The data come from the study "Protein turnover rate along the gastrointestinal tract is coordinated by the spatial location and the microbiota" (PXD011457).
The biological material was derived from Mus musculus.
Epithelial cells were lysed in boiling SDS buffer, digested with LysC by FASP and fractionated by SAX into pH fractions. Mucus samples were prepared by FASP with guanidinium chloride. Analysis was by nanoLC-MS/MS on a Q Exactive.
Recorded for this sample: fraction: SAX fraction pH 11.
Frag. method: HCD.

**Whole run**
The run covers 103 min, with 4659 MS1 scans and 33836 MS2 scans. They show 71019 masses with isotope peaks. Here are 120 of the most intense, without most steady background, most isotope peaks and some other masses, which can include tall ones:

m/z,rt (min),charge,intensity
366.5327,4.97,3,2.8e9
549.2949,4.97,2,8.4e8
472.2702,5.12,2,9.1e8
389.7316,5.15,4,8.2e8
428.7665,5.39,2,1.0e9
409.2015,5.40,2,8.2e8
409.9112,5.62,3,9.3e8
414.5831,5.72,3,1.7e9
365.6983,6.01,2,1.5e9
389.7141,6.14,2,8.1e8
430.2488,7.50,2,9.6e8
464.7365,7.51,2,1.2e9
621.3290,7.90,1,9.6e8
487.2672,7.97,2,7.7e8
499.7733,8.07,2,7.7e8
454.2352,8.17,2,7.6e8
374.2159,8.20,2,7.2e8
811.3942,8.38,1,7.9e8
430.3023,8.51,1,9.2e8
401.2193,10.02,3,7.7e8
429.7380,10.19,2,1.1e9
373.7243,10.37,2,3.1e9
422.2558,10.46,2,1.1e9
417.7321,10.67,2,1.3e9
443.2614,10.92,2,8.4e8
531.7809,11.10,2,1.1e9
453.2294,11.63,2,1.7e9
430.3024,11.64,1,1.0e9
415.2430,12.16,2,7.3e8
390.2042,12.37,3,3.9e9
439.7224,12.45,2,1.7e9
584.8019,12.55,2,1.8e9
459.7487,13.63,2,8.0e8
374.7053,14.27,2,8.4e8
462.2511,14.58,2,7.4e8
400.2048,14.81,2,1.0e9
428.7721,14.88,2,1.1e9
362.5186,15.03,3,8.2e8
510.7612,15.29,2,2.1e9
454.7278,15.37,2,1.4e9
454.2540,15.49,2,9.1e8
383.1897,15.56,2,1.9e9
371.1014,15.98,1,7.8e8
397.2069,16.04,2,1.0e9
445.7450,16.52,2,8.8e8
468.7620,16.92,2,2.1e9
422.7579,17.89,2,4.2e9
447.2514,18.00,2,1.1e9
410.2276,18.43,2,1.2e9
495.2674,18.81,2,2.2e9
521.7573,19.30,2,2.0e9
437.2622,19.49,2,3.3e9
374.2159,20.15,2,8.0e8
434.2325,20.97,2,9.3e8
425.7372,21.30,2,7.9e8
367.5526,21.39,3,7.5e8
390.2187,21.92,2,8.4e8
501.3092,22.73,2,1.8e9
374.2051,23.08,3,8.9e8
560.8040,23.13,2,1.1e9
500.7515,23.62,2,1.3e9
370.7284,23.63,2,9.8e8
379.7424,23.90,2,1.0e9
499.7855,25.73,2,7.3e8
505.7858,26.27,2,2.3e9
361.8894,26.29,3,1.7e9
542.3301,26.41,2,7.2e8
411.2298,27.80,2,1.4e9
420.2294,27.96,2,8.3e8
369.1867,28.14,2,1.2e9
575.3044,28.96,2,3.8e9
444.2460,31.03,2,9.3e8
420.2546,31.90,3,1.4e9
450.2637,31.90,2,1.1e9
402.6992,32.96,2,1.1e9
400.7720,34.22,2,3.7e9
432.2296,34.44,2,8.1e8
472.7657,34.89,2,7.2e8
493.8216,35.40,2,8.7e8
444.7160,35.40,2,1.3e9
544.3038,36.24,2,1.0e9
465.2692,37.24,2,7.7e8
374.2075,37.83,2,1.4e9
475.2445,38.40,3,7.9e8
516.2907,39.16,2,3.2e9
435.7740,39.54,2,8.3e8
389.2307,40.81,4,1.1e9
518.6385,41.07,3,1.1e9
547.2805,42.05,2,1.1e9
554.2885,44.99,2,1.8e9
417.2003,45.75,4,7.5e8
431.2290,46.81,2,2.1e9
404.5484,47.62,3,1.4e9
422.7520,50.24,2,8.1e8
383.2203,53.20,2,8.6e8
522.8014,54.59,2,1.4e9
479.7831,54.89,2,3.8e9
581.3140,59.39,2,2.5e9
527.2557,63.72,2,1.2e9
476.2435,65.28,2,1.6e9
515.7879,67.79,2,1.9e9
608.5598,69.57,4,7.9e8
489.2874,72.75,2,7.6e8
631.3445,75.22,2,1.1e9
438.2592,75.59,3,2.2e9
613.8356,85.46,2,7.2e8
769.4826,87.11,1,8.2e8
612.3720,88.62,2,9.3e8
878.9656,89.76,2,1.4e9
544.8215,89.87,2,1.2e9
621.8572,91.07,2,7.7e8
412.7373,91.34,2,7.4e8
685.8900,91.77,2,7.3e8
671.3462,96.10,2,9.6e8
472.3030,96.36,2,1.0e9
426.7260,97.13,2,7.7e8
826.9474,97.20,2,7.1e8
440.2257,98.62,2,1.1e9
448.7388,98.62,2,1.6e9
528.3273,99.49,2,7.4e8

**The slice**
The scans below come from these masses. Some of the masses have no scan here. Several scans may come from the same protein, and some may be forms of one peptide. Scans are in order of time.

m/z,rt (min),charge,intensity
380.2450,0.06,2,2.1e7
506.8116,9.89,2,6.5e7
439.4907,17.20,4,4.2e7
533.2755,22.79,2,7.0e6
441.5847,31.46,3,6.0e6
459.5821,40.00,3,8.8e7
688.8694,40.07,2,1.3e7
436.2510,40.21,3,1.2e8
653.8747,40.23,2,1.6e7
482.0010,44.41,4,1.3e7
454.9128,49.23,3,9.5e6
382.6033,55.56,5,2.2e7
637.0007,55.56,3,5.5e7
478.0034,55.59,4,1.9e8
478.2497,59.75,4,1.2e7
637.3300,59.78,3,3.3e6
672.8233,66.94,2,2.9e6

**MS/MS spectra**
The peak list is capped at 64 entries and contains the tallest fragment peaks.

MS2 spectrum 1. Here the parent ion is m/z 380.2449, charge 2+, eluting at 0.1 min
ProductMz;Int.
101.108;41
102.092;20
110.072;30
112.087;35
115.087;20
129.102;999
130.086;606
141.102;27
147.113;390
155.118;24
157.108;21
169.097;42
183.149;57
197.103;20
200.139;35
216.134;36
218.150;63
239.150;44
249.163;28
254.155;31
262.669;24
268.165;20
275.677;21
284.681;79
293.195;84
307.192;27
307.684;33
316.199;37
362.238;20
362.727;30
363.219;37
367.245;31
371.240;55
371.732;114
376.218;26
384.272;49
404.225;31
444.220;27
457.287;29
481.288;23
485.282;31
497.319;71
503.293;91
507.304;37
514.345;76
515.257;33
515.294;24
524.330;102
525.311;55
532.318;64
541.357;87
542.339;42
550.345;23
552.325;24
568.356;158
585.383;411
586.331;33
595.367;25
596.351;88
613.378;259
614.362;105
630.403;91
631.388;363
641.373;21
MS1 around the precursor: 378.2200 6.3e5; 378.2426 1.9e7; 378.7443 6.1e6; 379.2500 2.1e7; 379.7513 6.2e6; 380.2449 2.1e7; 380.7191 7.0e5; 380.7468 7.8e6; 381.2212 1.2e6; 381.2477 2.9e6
ID: KVRGTAK, probability 0.99
Protein: Small ribosomal subunit protein eS24 (Rps24, P62849)
Interpreted peaks: y1 at 147.113, y2 at 218.150, y4 at 376.218, y5 at 532.318, y6 at 631.388, y6^2+ at 316.199, b3 at 384.272, b5 at 542.339, b6 at 613.378, b6^2+ at 307.192, y1-H2O at 129.102, y1-NH3 at 130.086, y2-H2O at 200.139, y5-NH3 at 515.294, y6-NH3 at 614.362, y6-NH3^2+ at 307.684, b3-NH3 at 367.245, b5-H2O at 524.330, b5-NH3 at 525.311, b5-H2O^2+ at 262.669, b6-H2O at 595.367, b6-NH3 at 596.351, a1 at 101.108, a5 at 514.345, a6 at 585.383, parent-H2O^2+ at 371.240, parent-NH3^2+ at 371.732, immonium R-NH3 at 112.087

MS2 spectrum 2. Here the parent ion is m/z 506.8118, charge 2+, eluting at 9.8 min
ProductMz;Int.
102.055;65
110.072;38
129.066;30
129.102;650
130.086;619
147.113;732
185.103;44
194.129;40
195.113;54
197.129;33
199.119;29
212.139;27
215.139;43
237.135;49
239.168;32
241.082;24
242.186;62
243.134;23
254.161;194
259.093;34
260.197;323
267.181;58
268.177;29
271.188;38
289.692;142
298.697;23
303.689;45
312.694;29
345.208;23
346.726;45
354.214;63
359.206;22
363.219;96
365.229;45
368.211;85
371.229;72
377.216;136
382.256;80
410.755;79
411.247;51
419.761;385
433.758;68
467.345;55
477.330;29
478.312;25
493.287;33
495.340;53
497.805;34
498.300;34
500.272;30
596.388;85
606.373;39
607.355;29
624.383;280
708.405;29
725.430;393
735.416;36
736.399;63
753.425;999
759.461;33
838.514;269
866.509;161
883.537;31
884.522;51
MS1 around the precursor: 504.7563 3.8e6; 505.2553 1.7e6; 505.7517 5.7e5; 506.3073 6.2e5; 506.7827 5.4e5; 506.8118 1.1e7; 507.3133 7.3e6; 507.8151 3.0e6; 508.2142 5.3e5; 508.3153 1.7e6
ID: PRKIEELK, probability 0.70 or PRKIEEIK, probability 0.30
I/L variants: identical fragment masses.
Protein: Carboxylic ester hydrolase (Ces2g, E9PV38)
Interpreted peaks for the first candidate: y1 at 147.113, y2 at 260.197, y6 at 759.461, b2 at 254.161, b3 at 382.256, b4 at 495.340, b5 at 624.383, b5^2+ at 312.694, b6 at 753.425, b6^2+ at 377.216, b7 at 866.509, b7^2+ at 433.758, y1-H2O at 129.102, y1-NH3 at 130.086, y2-H2O at 242.186, y3-H2O at 371.229, y4-H2O at 500.272, b2-NH3 at 237.135, b3-NH3 at 365.229, b4-H2O at 477.330, b4-NH3 at 478.312, b4-H2O^2+ at 239.168, b5-H2O at 606.373, b5-NH3 at 607.355, b5-H2O^2+ at 303.689, b6-H2O at 735.416, b6-NH3 at 736.399, b6-H2O^2+ at 368.211, a4 at 467.345, a5 at 596.388, a6 at 725.430, a7 at 838.514, parent-H2O^2+ at 497.805, parent-NH3^2+ at 498.300, internal IE-CO at 215.139, internal EE-H2O at 241.082, internal IE at 243.134, internal EE at 259.093, immonium E at 102.055

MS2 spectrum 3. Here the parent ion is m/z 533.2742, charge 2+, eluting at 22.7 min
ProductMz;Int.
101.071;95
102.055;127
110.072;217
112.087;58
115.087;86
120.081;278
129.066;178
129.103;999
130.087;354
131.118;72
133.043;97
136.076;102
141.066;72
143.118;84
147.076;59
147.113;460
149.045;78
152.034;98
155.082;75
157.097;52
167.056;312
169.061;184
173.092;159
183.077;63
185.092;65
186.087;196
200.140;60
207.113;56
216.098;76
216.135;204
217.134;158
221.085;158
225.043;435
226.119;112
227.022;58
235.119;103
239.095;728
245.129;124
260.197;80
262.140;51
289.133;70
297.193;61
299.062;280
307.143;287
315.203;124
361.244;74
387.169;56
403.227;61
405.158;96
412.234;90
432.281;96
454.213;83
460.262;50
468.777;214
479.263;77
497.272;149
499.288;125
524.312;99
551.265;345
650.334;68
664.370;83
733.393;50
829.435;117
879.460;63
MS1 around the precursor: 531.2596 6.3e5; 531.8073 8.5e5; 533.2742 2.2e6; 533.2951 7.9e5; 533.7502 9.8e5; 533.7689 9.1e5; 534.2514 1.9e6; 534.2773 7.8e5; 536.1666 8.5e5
ID: EASKVPFC[Carbamidomethyl]K, probability 0.99
Protein: TraB domain-containing protein (Trabd, Q99JY4)
Interpreted peaks: y1 at 147.113, y2 at 307.143, y3 at 454.213, y4 at 551.265, y5 at 650.334, y1-H2O at 129.103, y1-NH3 at 130.087, y2-H2O at 289.133, b2-H2O at 183.077, b5-H2O at 497.272, a1 at 102.055, a2 at 173.092, internal SKV-H2O at 297.193, internal SKV at 315.203, internal PFC[Carbamidomethyl] at 405.158, immonium F at 120.081, immonium C(cam) at 133.043
Further peaks fit a co-eluting peptide: GQSQTMATLK, 2+, precursor 532.78. Ions: b2 at 186.087, y2 at 260.197, y3 at 361.244, y4 at 432.281, y6 at 664.370, y8 at 879.460

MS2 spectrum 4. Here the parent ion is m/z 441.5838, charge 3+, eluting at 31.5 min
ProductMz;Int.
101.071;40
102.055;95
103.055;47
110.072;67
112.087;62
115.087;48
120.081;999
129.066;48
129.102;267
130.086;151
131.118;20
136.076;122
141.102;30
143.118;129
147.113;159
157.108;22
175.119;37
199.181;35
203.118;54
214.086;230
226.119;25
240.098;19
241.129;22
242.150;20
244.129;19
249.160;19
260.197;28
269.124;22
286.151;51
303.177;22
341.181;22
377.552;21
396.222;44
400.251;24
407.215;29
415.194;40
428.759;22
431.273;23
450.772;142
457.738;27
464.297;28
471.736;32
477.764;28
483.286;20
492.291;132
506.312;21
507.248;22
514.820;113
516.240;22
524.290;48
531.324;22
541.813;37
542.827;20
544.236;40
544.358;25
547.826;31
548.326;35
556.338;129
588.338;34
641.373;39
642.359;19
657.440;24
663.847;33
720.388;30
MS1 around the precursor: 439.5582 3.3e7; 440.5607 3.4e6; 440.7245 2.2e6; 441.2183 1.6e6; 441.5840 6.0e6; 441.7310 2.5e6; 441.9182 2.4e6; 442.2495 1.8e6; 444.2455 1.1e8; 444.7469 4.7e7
ID: unassigned

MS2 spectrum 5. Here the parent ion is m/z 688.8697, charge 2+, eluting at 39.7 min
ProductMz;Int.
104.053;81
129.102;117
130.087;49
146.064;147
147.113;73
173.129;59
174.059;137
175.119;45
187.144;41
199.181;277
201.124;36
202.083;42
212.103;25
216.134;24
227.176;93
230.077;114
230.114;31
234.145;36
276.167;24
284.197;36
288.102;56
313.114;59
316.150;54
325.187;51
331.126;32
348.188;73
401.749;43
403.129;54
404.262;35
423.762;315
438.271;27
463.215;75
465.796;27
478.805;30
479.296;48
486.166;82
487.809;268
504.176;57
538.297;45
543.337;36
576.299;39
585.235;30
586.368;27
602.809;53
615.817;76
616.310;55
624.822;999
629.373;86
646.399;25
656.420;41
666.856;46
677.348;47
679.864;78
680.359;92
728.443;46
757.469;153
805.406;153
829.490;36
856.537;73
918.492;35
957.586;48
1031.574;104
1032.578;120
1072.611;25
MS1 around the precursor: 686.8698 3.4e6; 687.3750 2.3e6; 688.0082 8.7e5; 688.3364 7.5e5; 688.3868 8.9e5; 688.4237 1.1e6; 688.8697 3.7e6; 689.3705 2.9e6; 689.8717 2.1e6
ID: [Acetyl]-MNDTVTIRTRK, probability 0.80 or [Acetyl]-MNDTVTLRTRK, probability 0.15
I/L variants: identical fragment masses.
Protein: Small ribosomal subunit protein eS24 (Rps24, P62849)
Interpreted peaks for the first candidate: y1 at 147.113, y3 at 404.262, y8^2+ at 487.809, b1 at 174.059, b2 at 288.102, b3 at 403.129, b4 at 504.176, b10^2+ at 615.817, y1-H2O at 129.102, y1-NH3 at 130.087, y4-NH3 at 543.337, y5-NH3 at 656.420, y6-NH3 at 757.469, y7-NH3 at 856.537, y8-NH3 at 957.586, y8-H2O^2+ at 478.805, y8-NH3^2+ at 479.296, y9-NH3 at 1072.611, b4-H2O at 486.166, b5-H2O at 585.235, a1 at 146.064, parent-H2O^2+ at 679.864, parent-NH3^2+ at 680.359, internal NDT-H2O at 313.114, internal DTV at 316.150, internal NDT at 331.126, immonium M at 104.053

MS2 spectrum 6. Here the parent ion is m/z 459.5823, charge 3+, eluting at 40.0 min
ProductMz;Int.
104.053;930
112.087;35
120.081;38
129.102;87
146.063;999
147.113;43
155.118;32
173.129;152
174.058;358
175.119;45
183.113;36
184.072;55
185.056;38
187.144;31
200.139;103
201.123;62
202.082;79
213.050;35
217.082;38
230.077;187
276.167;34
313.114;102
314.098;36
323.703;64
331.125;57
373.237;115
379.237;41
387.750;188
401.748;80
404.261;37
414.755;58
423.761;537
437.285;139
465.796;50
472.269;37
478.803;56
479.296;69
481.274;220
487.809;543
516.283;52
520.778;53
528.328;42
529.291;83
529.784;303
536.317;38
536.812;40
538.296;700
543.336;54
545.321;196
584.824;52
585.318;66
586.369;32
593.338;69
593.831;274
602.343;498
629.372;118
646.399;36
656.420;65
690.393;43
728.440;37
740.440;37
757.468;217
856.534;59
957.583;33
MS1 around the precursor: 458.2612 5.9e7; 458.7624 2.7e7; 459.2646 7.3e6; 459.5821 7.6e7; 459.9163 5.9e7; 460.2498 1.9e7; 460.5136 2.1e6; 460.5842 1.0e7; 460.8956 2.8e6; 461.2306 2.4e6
ID: [Acetyl]-MNDTVTIRTRK, probability 0.80 or [Acetyl]-MNDTVTLRTRK, probability 0.15
I/L variants: identical fragment masses.
Protein: Small ribosomal subunit protein eS24 (Rps24, P62849)
Interpreted peaks for the first candidate: y1 at 147.113, y3 at 404.261, y6^2+ at 387.750, y7^2+ at 437.285, y8^2+ at 487.809, y9^2+ at 545.321, y10^2+ at 602.343, b1 at 174.058, y1-H2O at 129.102, y4-NH3 at 543.336, y5-NH3 at 656.420, y6-NH3 at 757.468, y6-NH3^2+ at 379.237, y7-NH3 at 856.534, y8-NH3 at 957.583, y8-H2O^2+ at 478.803, y8-NH3^2+ at 479.296, y9-H2O^2+ at 536.317, y9-NH3^2+ at 536.812, y10-H2O^2+ at 593.338, y10-NH3^2+ at 593.831, a1 at 146.063, internal TV-CO at 173.129, internal TV-H2O at 183.113, internal TV at 201.123, internal ND-CO at 202.082, internal DT at 217.082, internal ND at 230.077, internal NDT-H2O at 313.114, internal NDT at 331.125, immonium M at 104.053, immonium R-NH3 at 112.087

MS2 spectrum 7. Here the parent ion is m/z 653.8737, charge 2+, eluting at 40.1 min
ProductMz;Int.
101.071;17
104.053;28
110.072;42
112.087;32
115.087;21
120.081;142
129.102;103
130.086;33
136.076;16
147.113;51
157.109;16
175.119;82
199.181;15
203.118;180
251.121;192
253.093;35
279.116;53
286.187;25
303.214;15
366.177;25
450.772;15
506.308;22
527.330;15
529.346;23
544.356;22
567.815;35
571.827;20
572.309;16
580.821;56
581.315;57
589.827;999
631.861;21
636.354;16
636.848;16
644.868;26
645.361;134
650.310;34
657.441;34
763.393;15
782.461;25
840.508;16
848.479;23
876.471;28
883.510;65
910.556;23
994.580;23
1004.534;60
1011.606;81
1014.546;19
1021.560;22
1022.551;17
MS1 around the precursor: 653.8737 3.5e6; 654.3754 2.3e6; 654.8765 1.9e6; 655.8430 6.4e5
ID: FMTNRLLQRK, probability 0.99
Protein: Small ribosomal subunit protein eS24 (Rps24, P62849)
Interpreted peaks: y1 at 147.113, y2 at 303.214, y4 at 544.356, y5 at 657.441, b2 at 279.116, b5 at 650.310, b6 at 763.393, b7 at 876.471, b8 at 1004.534, b9^2+ at 580.821, y1-H2O at 129.102, y1-NH3 at 130.086, y2-NH3 at 286.187, y4-NH3 at 527.330, y7-NH3 at 910.556, y8-NH3 at 1011.606, y8-NH3^2+ at 506.308, b9-NH3^2+ at 572.309, a2 at 251.121, a7 at 848.479, parent-H2O^2+ at 644.868, parent-NH3^2+ at 645.361, immonium Q at 101.071, immonium M at 104.053, immonium R-NH3 at 112.087, immonium F at 120.081

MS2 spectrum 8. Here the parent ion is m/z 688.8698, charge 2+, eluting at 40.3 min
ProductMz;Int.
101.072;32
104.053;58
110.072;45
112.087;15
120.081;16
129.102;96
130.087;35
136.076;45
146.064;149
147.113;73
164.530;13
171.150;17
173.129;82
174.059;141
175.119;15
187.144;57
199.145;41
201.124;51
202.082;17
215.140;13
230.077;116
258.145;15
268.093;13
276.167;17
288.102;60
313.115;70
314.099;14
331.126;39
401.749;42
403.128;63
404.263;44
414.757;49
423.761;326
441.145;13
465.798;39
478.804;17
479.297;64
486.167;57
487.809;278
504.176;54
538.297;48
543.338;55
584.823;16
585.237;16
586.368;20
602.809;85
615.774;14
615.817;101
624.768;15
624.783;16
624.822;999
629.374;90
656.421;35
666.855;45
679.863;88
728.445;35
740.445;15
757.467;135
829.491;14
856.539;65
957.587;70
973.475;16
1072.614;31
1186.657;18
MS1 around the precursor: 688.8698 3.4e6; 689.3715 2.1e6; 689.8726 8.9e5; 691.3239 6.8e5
ID: [Acetyl]-MNDTVTIRTRK, probability 0.80 or [Acetyl]-MNDTVTLRTRK, probability 0.15
I/L variants: identical fragment masses.
Protein: Small ribosomal subunit protein eS24 (Rps24, P62849)
Interpreted peaks for the first candidate: y1 at 147.113, y3 at 404.263, y8^2+ at 487.809, b1 at 174.059, b2 at 288.102, b3 at 403.128, b4 at 504.176, b8 at 973.475, b10^2+ at 615.817, y1-H2O at 129.102, y1-NH3 at 130.087, y4-NH3 at 543.338, y5-NH3 at 656.421, y6-NH3 at 757.467, y7-NH3 at 856.539, y8-NH3 at 957.587, y8-H2O^2+ at 478.804, y8-NH3^2+ at 479.297, y9-NH3 at 1072.614, y10-NH3 at 1186.657, b4-H2O at 486.167, b5-H2O at 585.237, a1 at 146.064, parent-H2O^2+ at 679.863, internal NDT-H2O at 313.115, internal NDT at 331.126, immonium M at 104.053, immonium R-NH3 at 112.087

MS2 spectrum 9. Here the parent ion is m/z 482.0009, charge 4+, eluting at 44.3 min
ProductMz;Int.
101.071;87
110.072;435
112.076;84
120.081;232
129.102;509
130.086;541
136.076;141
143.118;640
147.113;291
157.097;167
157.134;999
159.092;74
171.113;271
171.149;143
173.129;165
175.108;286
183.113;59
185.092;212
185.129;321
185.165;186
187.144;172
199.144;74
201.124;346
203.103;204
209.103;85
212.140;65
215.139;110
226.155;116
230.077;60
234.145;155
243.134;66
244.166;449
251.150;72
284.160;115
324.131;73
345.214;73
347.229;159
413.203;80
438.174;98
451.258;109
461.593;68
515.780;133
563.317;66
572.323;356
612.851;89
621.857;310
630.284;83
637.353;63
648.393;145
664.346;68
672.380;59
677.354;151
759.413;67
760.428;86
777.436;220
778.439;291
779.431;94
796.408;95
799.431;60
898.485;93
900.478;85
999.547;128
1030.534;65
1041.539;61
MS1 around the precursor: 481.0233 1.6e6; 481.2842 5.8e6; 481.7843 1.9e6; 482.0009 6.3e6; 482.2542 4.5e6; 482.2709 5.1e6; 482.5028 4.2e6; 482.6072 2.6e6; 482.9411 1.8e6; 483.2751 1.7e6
ID: VAVNDAHLLQYNHRM[Oxidation]K, probability 0.60 or something else, probability 0.40
Protein: Galectin-3 (Lgals3, P16110), if the peptide is right
Interpreted peaks: y1 at 147.113, b2 at 171.113, y1-H2O at 129.102, y1-NH3 at 130.086, y5-CH4SO at 637.353, a2 at 143.118, internal DAH at 324.131, internal NDAH at 438.174, immonium Q at 101.071, immonium H at 110.072, immonium Y at 136.076

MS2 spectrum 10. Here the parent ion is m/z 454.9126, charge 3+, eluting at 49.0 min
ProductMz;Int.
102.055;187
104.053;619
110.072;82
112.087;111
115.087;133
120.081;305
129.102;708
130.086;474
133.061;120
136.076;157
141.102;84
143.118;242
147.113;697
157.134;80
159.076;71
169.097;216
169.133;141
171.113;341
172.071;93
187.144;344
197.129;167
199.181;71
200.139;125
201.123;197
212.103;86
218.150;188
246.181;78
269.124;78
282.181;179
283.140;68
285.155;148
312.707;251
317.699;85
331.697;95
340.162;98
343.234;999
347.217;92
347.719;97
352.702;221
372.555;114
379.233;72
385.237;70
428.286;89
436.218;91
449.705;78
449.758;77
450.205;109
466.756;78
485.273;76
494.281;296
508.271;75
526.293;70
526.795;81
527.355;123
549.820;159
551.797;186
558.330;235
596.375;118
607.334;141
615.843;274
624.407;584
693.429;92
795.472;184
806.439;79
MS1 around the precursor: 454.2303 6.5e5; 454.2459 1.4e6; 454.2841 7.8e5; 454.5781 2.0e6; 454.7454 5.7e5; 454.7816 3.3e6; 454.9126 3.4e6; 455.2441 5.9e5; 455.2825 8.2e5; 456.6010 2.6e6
ID: MDERTLLREAK picked at isotope +1, probability 0.99
Protein: TraB domain-containing protein (Trabd, Q99JY4)
Interpreted peaks: y1 at 147.113, y2 at 218.150, y9^2+ at 558.330, y9^3+ at 372.555, y10^2+ at 615.843, b8^2+ at 508.271, y1-H2O at 129.102, y1-NH3 at 130.086, y2-H2O at 200.139, y2-NH3 at 201.123, y9-NH3^2+ at 549.820, y10-NH3^2+ at 607.334, immonium E at 102.055, immonium M at 104.053, immonium R-NH3 at 112.087

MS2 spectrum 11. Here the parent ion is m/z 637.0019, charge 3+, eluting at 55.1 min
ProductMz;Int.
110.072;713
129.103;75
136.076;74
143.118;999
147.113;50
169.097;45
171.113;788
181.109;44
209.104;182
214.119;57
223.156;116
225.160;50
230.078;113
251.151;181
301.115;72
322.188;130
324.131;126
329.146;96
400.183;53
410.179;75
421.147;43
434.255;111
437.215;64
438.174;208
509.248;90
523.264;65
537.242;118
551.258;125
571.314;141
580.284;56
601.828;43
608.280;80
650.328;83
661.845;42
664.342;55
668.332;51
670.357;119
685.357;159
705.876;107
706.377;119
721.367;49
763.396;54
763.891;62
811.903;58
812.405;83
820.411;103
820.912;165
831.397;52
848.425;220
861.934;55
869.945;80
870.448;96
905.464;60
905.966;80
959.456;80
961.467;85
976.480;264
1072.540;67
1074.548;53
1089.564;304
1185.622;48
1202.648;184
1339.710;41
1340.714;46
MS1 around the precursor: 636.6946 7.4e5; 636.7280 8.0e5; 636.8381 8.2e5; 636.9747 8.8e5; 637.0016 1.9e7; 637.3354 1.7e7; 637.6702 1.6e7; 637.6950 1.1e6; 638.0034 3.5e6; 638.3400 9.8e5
ID: VAVNDAHLLQYNHRMK, probability 0.99
Protein: Galectin-3 (Lgals3, P16110)
Interpreted peaks: y1 at 147.113, y3 at 434.255, y4 at 571.314, y5 at 685.357, y6 at 848.425, y7 at 976.480, y8 at 1089.564, y9 at 1202.648, y9^2+ at 601.828, y10 at 1339.710, y10^2+ at 670.357, y11^2+ at 705.876, y12^2+ at 763.396, y13^2+ at 820.411, y14^2+ at 869.945, y15^2+ at 905.464, b2 at 171.113, y1-H2O at 129.103, y5-NH3 at 668.332, y6-NH3 at 831.397, y7-NH3 at 959.456, y8-NH3 at 1072.540, y9-NH3 at 1185.622, y10-NH3^2+ at 661.845, y13-NH3^2+ at 811.903, a2 at 143.118, internal AH-CO at 181.109, internal AH at 209.104, internal VN at 214.119, internal HL-CO at 223.156, internal ND at 230.078, internal HL at 251.151, internal NDA at 301.115, internal AHL at 322.188, internal DAH at 324.131, internal VND at 329.146, internal AVND at 400.183, internal DAHL at 437.215, internal NDAH at 438.174, immonium H at 110.072, immonium Y at 136.076, y11^2+ M+1 at 706.377, y12^2+ M+1 at 763.891, y13-NH3^2+ M+1 at 812.405, y13^2+ M+1 at 820.912, y14^2+ M+1 at 870.448, y15^2+ M+1 at 905.966, y10 M+1 at 1340.714

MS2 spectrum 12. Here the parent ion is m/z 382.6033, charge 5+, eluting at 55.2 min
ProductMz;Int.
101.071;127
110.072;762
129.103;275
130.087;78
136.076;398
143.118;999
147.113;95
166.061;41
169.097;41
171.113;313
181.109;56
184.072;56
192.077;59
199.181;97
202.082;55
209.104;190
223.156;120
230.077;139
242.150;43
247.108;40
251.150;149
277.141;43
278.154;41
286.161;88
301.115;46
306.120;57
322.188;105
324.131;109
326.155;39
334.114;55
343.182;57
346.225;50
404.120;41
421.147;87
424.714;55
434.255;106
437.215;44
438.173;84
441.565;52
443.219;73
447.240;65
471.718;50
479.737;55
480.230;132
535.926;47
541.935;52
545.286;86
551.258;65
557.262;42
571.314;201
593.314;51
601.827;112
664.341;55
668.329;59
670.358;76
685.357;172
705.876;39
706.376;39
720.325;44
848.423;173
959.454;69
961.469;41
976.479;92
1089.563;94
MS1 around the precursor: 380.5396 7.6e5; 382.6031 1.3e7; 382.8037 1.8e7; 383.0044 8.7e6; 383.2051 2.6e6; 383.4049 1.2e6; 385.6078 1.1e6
Same neutral mass as scan 11, in a different charge state and at about the same time. Shared peaks include that scan's y4, y5, y6, y7, y8, y9^2+, y10^2+ and y11^2+.
ID: VAVNDAHLLQYNHRMK, probability 0.99
Protein: Galectin-3 (Lgals3, P16110)
Interpreted peaks: y1 at 147.113, y2 at 278.154, y3 at 434.255, y4 at 571.314, y4^2+ at 286.161, y5 at 685.357, y5^2+ at 343.182, y6 at 848.423, y6^2+ at 424.714, y7 at 976.479, y8 at 1089.563, y8^2+ at 545.286, y9^2+ at 601.827, y10^2+ at 670.358, y10^3+ at 447.240, y11^2+ at 705.876, b2 at 171.113, y1-H2O at 129.103, y1-NH3 at 130.087, y5-NH3 at 668.329, y7-NH3 at 959.454, y7-NH3^2+ at 480.230, y9-NH3^2+ at 593.314, a2 at 143.118, internal AH-CO at 181.109, internal ND-CO at 202.082, internal AH at 209.104, internal HL-CO at 223.156, internal ND at 230.077, internal LQ at 242.150, internal HL at 251.150, internal NDA at 301.115, internal AHL at 322.188, internal DAH at 324.131, internal DAHL at 437.215, internal NDAH at 438.173, immonium Q at 101.071, immonium H at 110.072, immonium Y at 136.076, y11^2+ M+1 at 706.376

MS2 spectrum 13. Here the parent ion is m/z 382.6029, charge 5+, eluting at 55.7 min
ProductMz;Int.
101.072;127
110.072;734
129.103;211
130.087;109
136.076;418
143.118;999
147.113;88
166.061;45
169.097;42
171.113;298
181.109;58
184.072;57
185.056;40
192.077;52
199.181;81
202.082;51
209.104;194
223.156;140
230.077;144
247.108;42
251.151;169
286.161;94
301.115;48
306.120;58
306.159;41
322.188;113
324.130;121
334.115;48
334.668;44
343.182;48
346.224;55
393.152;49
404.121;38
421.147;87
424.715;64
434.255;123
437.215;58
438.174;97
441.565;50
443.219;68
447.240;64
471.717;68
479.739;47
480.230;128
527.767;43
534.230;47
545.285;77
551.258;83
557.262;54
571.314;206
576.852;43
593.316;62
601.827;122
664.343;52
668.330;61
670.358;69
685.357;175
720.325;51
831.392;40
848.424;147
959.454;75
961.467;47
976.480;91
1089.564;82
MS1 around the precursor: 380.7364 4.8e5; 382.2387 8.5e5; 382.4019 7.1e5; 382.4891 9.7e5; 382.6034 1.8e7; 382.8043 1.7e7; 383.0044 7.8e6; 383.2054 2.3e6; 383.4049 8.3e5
The same precursor as scan 12. Shared peaks include that scan's y6, y6^2+, y7, y8, y8^2+, y9^2+, y10^2+ and y10^3+.
ID: VAVNDAHLLQYNHRMK, probability 0.99
Protein: Galectin-3 (Lgals3, P16110)
Interpreted peaks: y1 at 147.113, y3 at 434.255, y4 at 571.314, y4^2+ at 286.161, y5 at 685.357, y5^2+ at 343.182, y6 at 848.424, y6^2+ at 424.715, y7 at 976.480, y8 at 1089.564, y8^2+ at 545.285, y9^2+ at 601.827, y10^2+ at 670.358, y10^3+ at 447.240, b2 at 171.113, y1-H2O at 129.103, y1-NH3 at 130.087, y5-NH3 at 668.330, y5-NH3^2+ at 334.668, y6-NH3 at 831.392, y7-NH3 at 959.454, y7-NH3^2+ at 480.230, y9-NH3^2+ at 593.316, a2 at 143.118, internal AH-CO at 181.109, internal ND-CO at 202.082, internal AH at 209.104, internal HL-CO at 223.156, internal ND at 230.077, internal HL at 251.151, internal NDA at 301.115, internal AHL at 322.188, internal DAH at 324.130, internal DAHL at 437.215, internal NDAH at 438.174, immonium Q at 101.072, immonium H at 110.072, immonium Y at 136.076

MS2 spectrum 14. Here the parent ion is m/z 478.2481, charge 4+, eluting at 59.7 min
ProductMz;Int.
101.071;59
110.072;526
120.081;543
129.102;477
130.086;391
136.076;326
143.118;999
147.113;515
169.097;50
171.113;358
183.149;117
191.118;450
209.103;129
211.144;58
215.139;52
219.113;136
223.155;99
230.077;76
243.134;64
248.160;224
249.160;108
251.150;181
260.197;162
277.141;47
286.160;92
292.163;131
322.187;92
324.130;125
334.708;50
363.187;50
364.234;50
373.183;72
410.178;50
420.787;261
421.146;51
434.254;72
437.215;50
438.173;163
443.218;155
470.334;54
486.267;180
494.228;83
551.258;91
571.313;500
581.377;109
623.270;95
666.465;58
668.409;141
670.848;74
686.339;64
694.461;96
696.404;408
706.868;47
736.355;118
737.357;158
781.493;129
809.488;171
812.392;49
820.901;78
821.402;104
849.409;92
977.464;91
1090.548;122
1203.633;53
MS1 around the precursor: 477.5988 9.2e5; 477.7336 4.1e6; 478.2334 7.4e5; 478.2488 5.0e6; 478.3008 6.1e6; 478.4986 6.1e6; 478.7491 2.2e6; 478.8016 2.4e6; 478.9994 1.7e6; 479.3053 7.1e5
Relative to scan 11, this peptide measures about 0.98 Da heavier. The peaks in common include that scan's b2, y1, y3 and y4. Shifted by that mass: that scan's y5 to 686.339, y6 to 849.409, y7 to 977.464, y8 to 1090.548, y9 to 1203.633.
ID: VAVNDAHLLQYN[Deamidated]HRMK, probability 0.99
Protein: Galectin-3 (Lgals3, P16110)
Interpreted peaks: y1 at 147.113, y3 at 434.254, y4 at 571.313, y4^2+ at 286.160, y5 at 686.339, y6 at 849.409, y7 at 977.464, y8 at 1090.548, y9 at 1203.633, y10^2+ at 670.848, y13^2+ at 820.901, b2 at 171.113, y1-H2O at 129.102, y1-NH3 at 130.086, y13-NH3^2+ at 812.392, a2 at 143.118, internal AH at 209.103, internal HL-CO at 223.155, internal ND at 230.077, internal HL at 251.150, internal AHL at 322.187, internal DAH at 324.130, internal HLL at 364.234, internal DAHL at 437.215, internal NDAH at 438.173, immonium Q at 101.071, immonium H at 110.072, immonium Y at 136.076, y13^2+ M+1 at 821.402

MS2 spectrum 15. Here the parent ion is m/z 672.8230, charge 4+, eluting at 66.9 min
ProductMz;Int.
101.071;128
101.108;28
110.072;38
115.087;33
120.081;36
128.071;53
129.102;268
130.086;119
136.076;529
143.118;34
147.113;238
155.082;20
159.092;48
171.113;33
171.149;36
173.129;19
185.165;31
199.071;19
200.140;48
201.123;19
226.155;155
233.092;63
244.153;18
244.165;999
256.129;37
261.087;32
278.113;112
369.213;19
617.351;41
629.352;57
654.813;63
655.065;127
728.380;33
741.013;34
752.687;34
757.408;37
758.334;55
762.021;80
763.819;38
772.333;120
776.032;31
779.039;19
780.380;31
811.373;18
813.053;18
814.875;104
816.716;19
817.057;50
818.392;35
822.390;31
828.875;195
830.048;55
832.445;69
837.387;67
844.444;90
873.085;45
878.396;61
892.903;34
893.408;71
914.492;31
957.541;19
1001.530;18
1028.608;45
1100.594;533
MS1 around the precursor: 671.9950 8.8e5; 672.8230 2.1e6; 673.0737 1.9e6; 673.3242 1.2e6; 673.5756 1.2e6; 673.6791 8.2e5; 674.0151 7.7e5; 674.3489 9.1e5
ID: no reliable match

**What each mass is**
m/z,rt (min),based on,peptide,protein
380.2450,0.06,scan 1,KVRGTAK,Rps24
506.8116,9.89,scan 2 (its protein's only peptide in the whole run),PRKIEELK (I or L uncertain),Ces2g (rests on one peptide)
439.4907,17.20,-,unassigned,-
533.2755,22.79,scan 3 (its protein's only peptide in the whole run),EASKVPFC[Carbamidomethyl]K,Trabd (rests on one peptide)
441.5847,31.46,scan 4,unassigned,-
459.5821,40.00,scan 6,[Acetyl]-MNDTVTIRTRK (I or L uncertain),Rps24
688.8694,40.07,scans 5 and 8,[Acetyl]-MNDTVTIRTRK (I or L uncertain),Rps24
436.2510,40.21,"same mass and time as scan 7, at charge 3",FMTNRLLQRK,Rps24
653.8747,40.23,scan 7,FMTNRLLQRK,Rps24
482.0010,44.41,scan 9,VAVNDAHLLQYNHRM[Oxidation]K (uncertain),"Lgals3, if the peptide is right"
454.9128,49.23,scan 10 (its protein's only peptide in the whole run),MDERTLLREAK picked at isotope +1,Trabd (rests on one peptide)
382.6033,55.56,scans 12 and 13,VAVNDAHLLQYNHRMK,Lgals3
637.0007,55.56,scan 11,VAVNDAHLLQYNHRMK,Lgals3
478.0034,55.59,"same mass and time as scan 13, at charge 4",VAVNDAHLLQYNHRMK,Lgals3
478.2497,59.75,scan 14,VAVNDAHLLQYN[Deamidated]HRMK,Lgals3
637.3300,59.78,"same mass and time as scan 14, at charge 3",VAVNDAHLLQYN[Deamidated]HRMK,Lgals3
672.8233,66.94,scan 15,unassigned,-

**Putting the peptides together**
- Scans 1, 5, 6, 7 and 8: 3 peptides of Small ribosomal subunit protein eS24 (Rps24, P62849). These scans cover residues 1-21 and 116-122 of its 133 residues.
- Scans 3 and 10: 2 peptides of TraB domain-containing protein (Trabd, Q99JY4). These scans cover residues 116-126 and 176-184 of its 376 residues.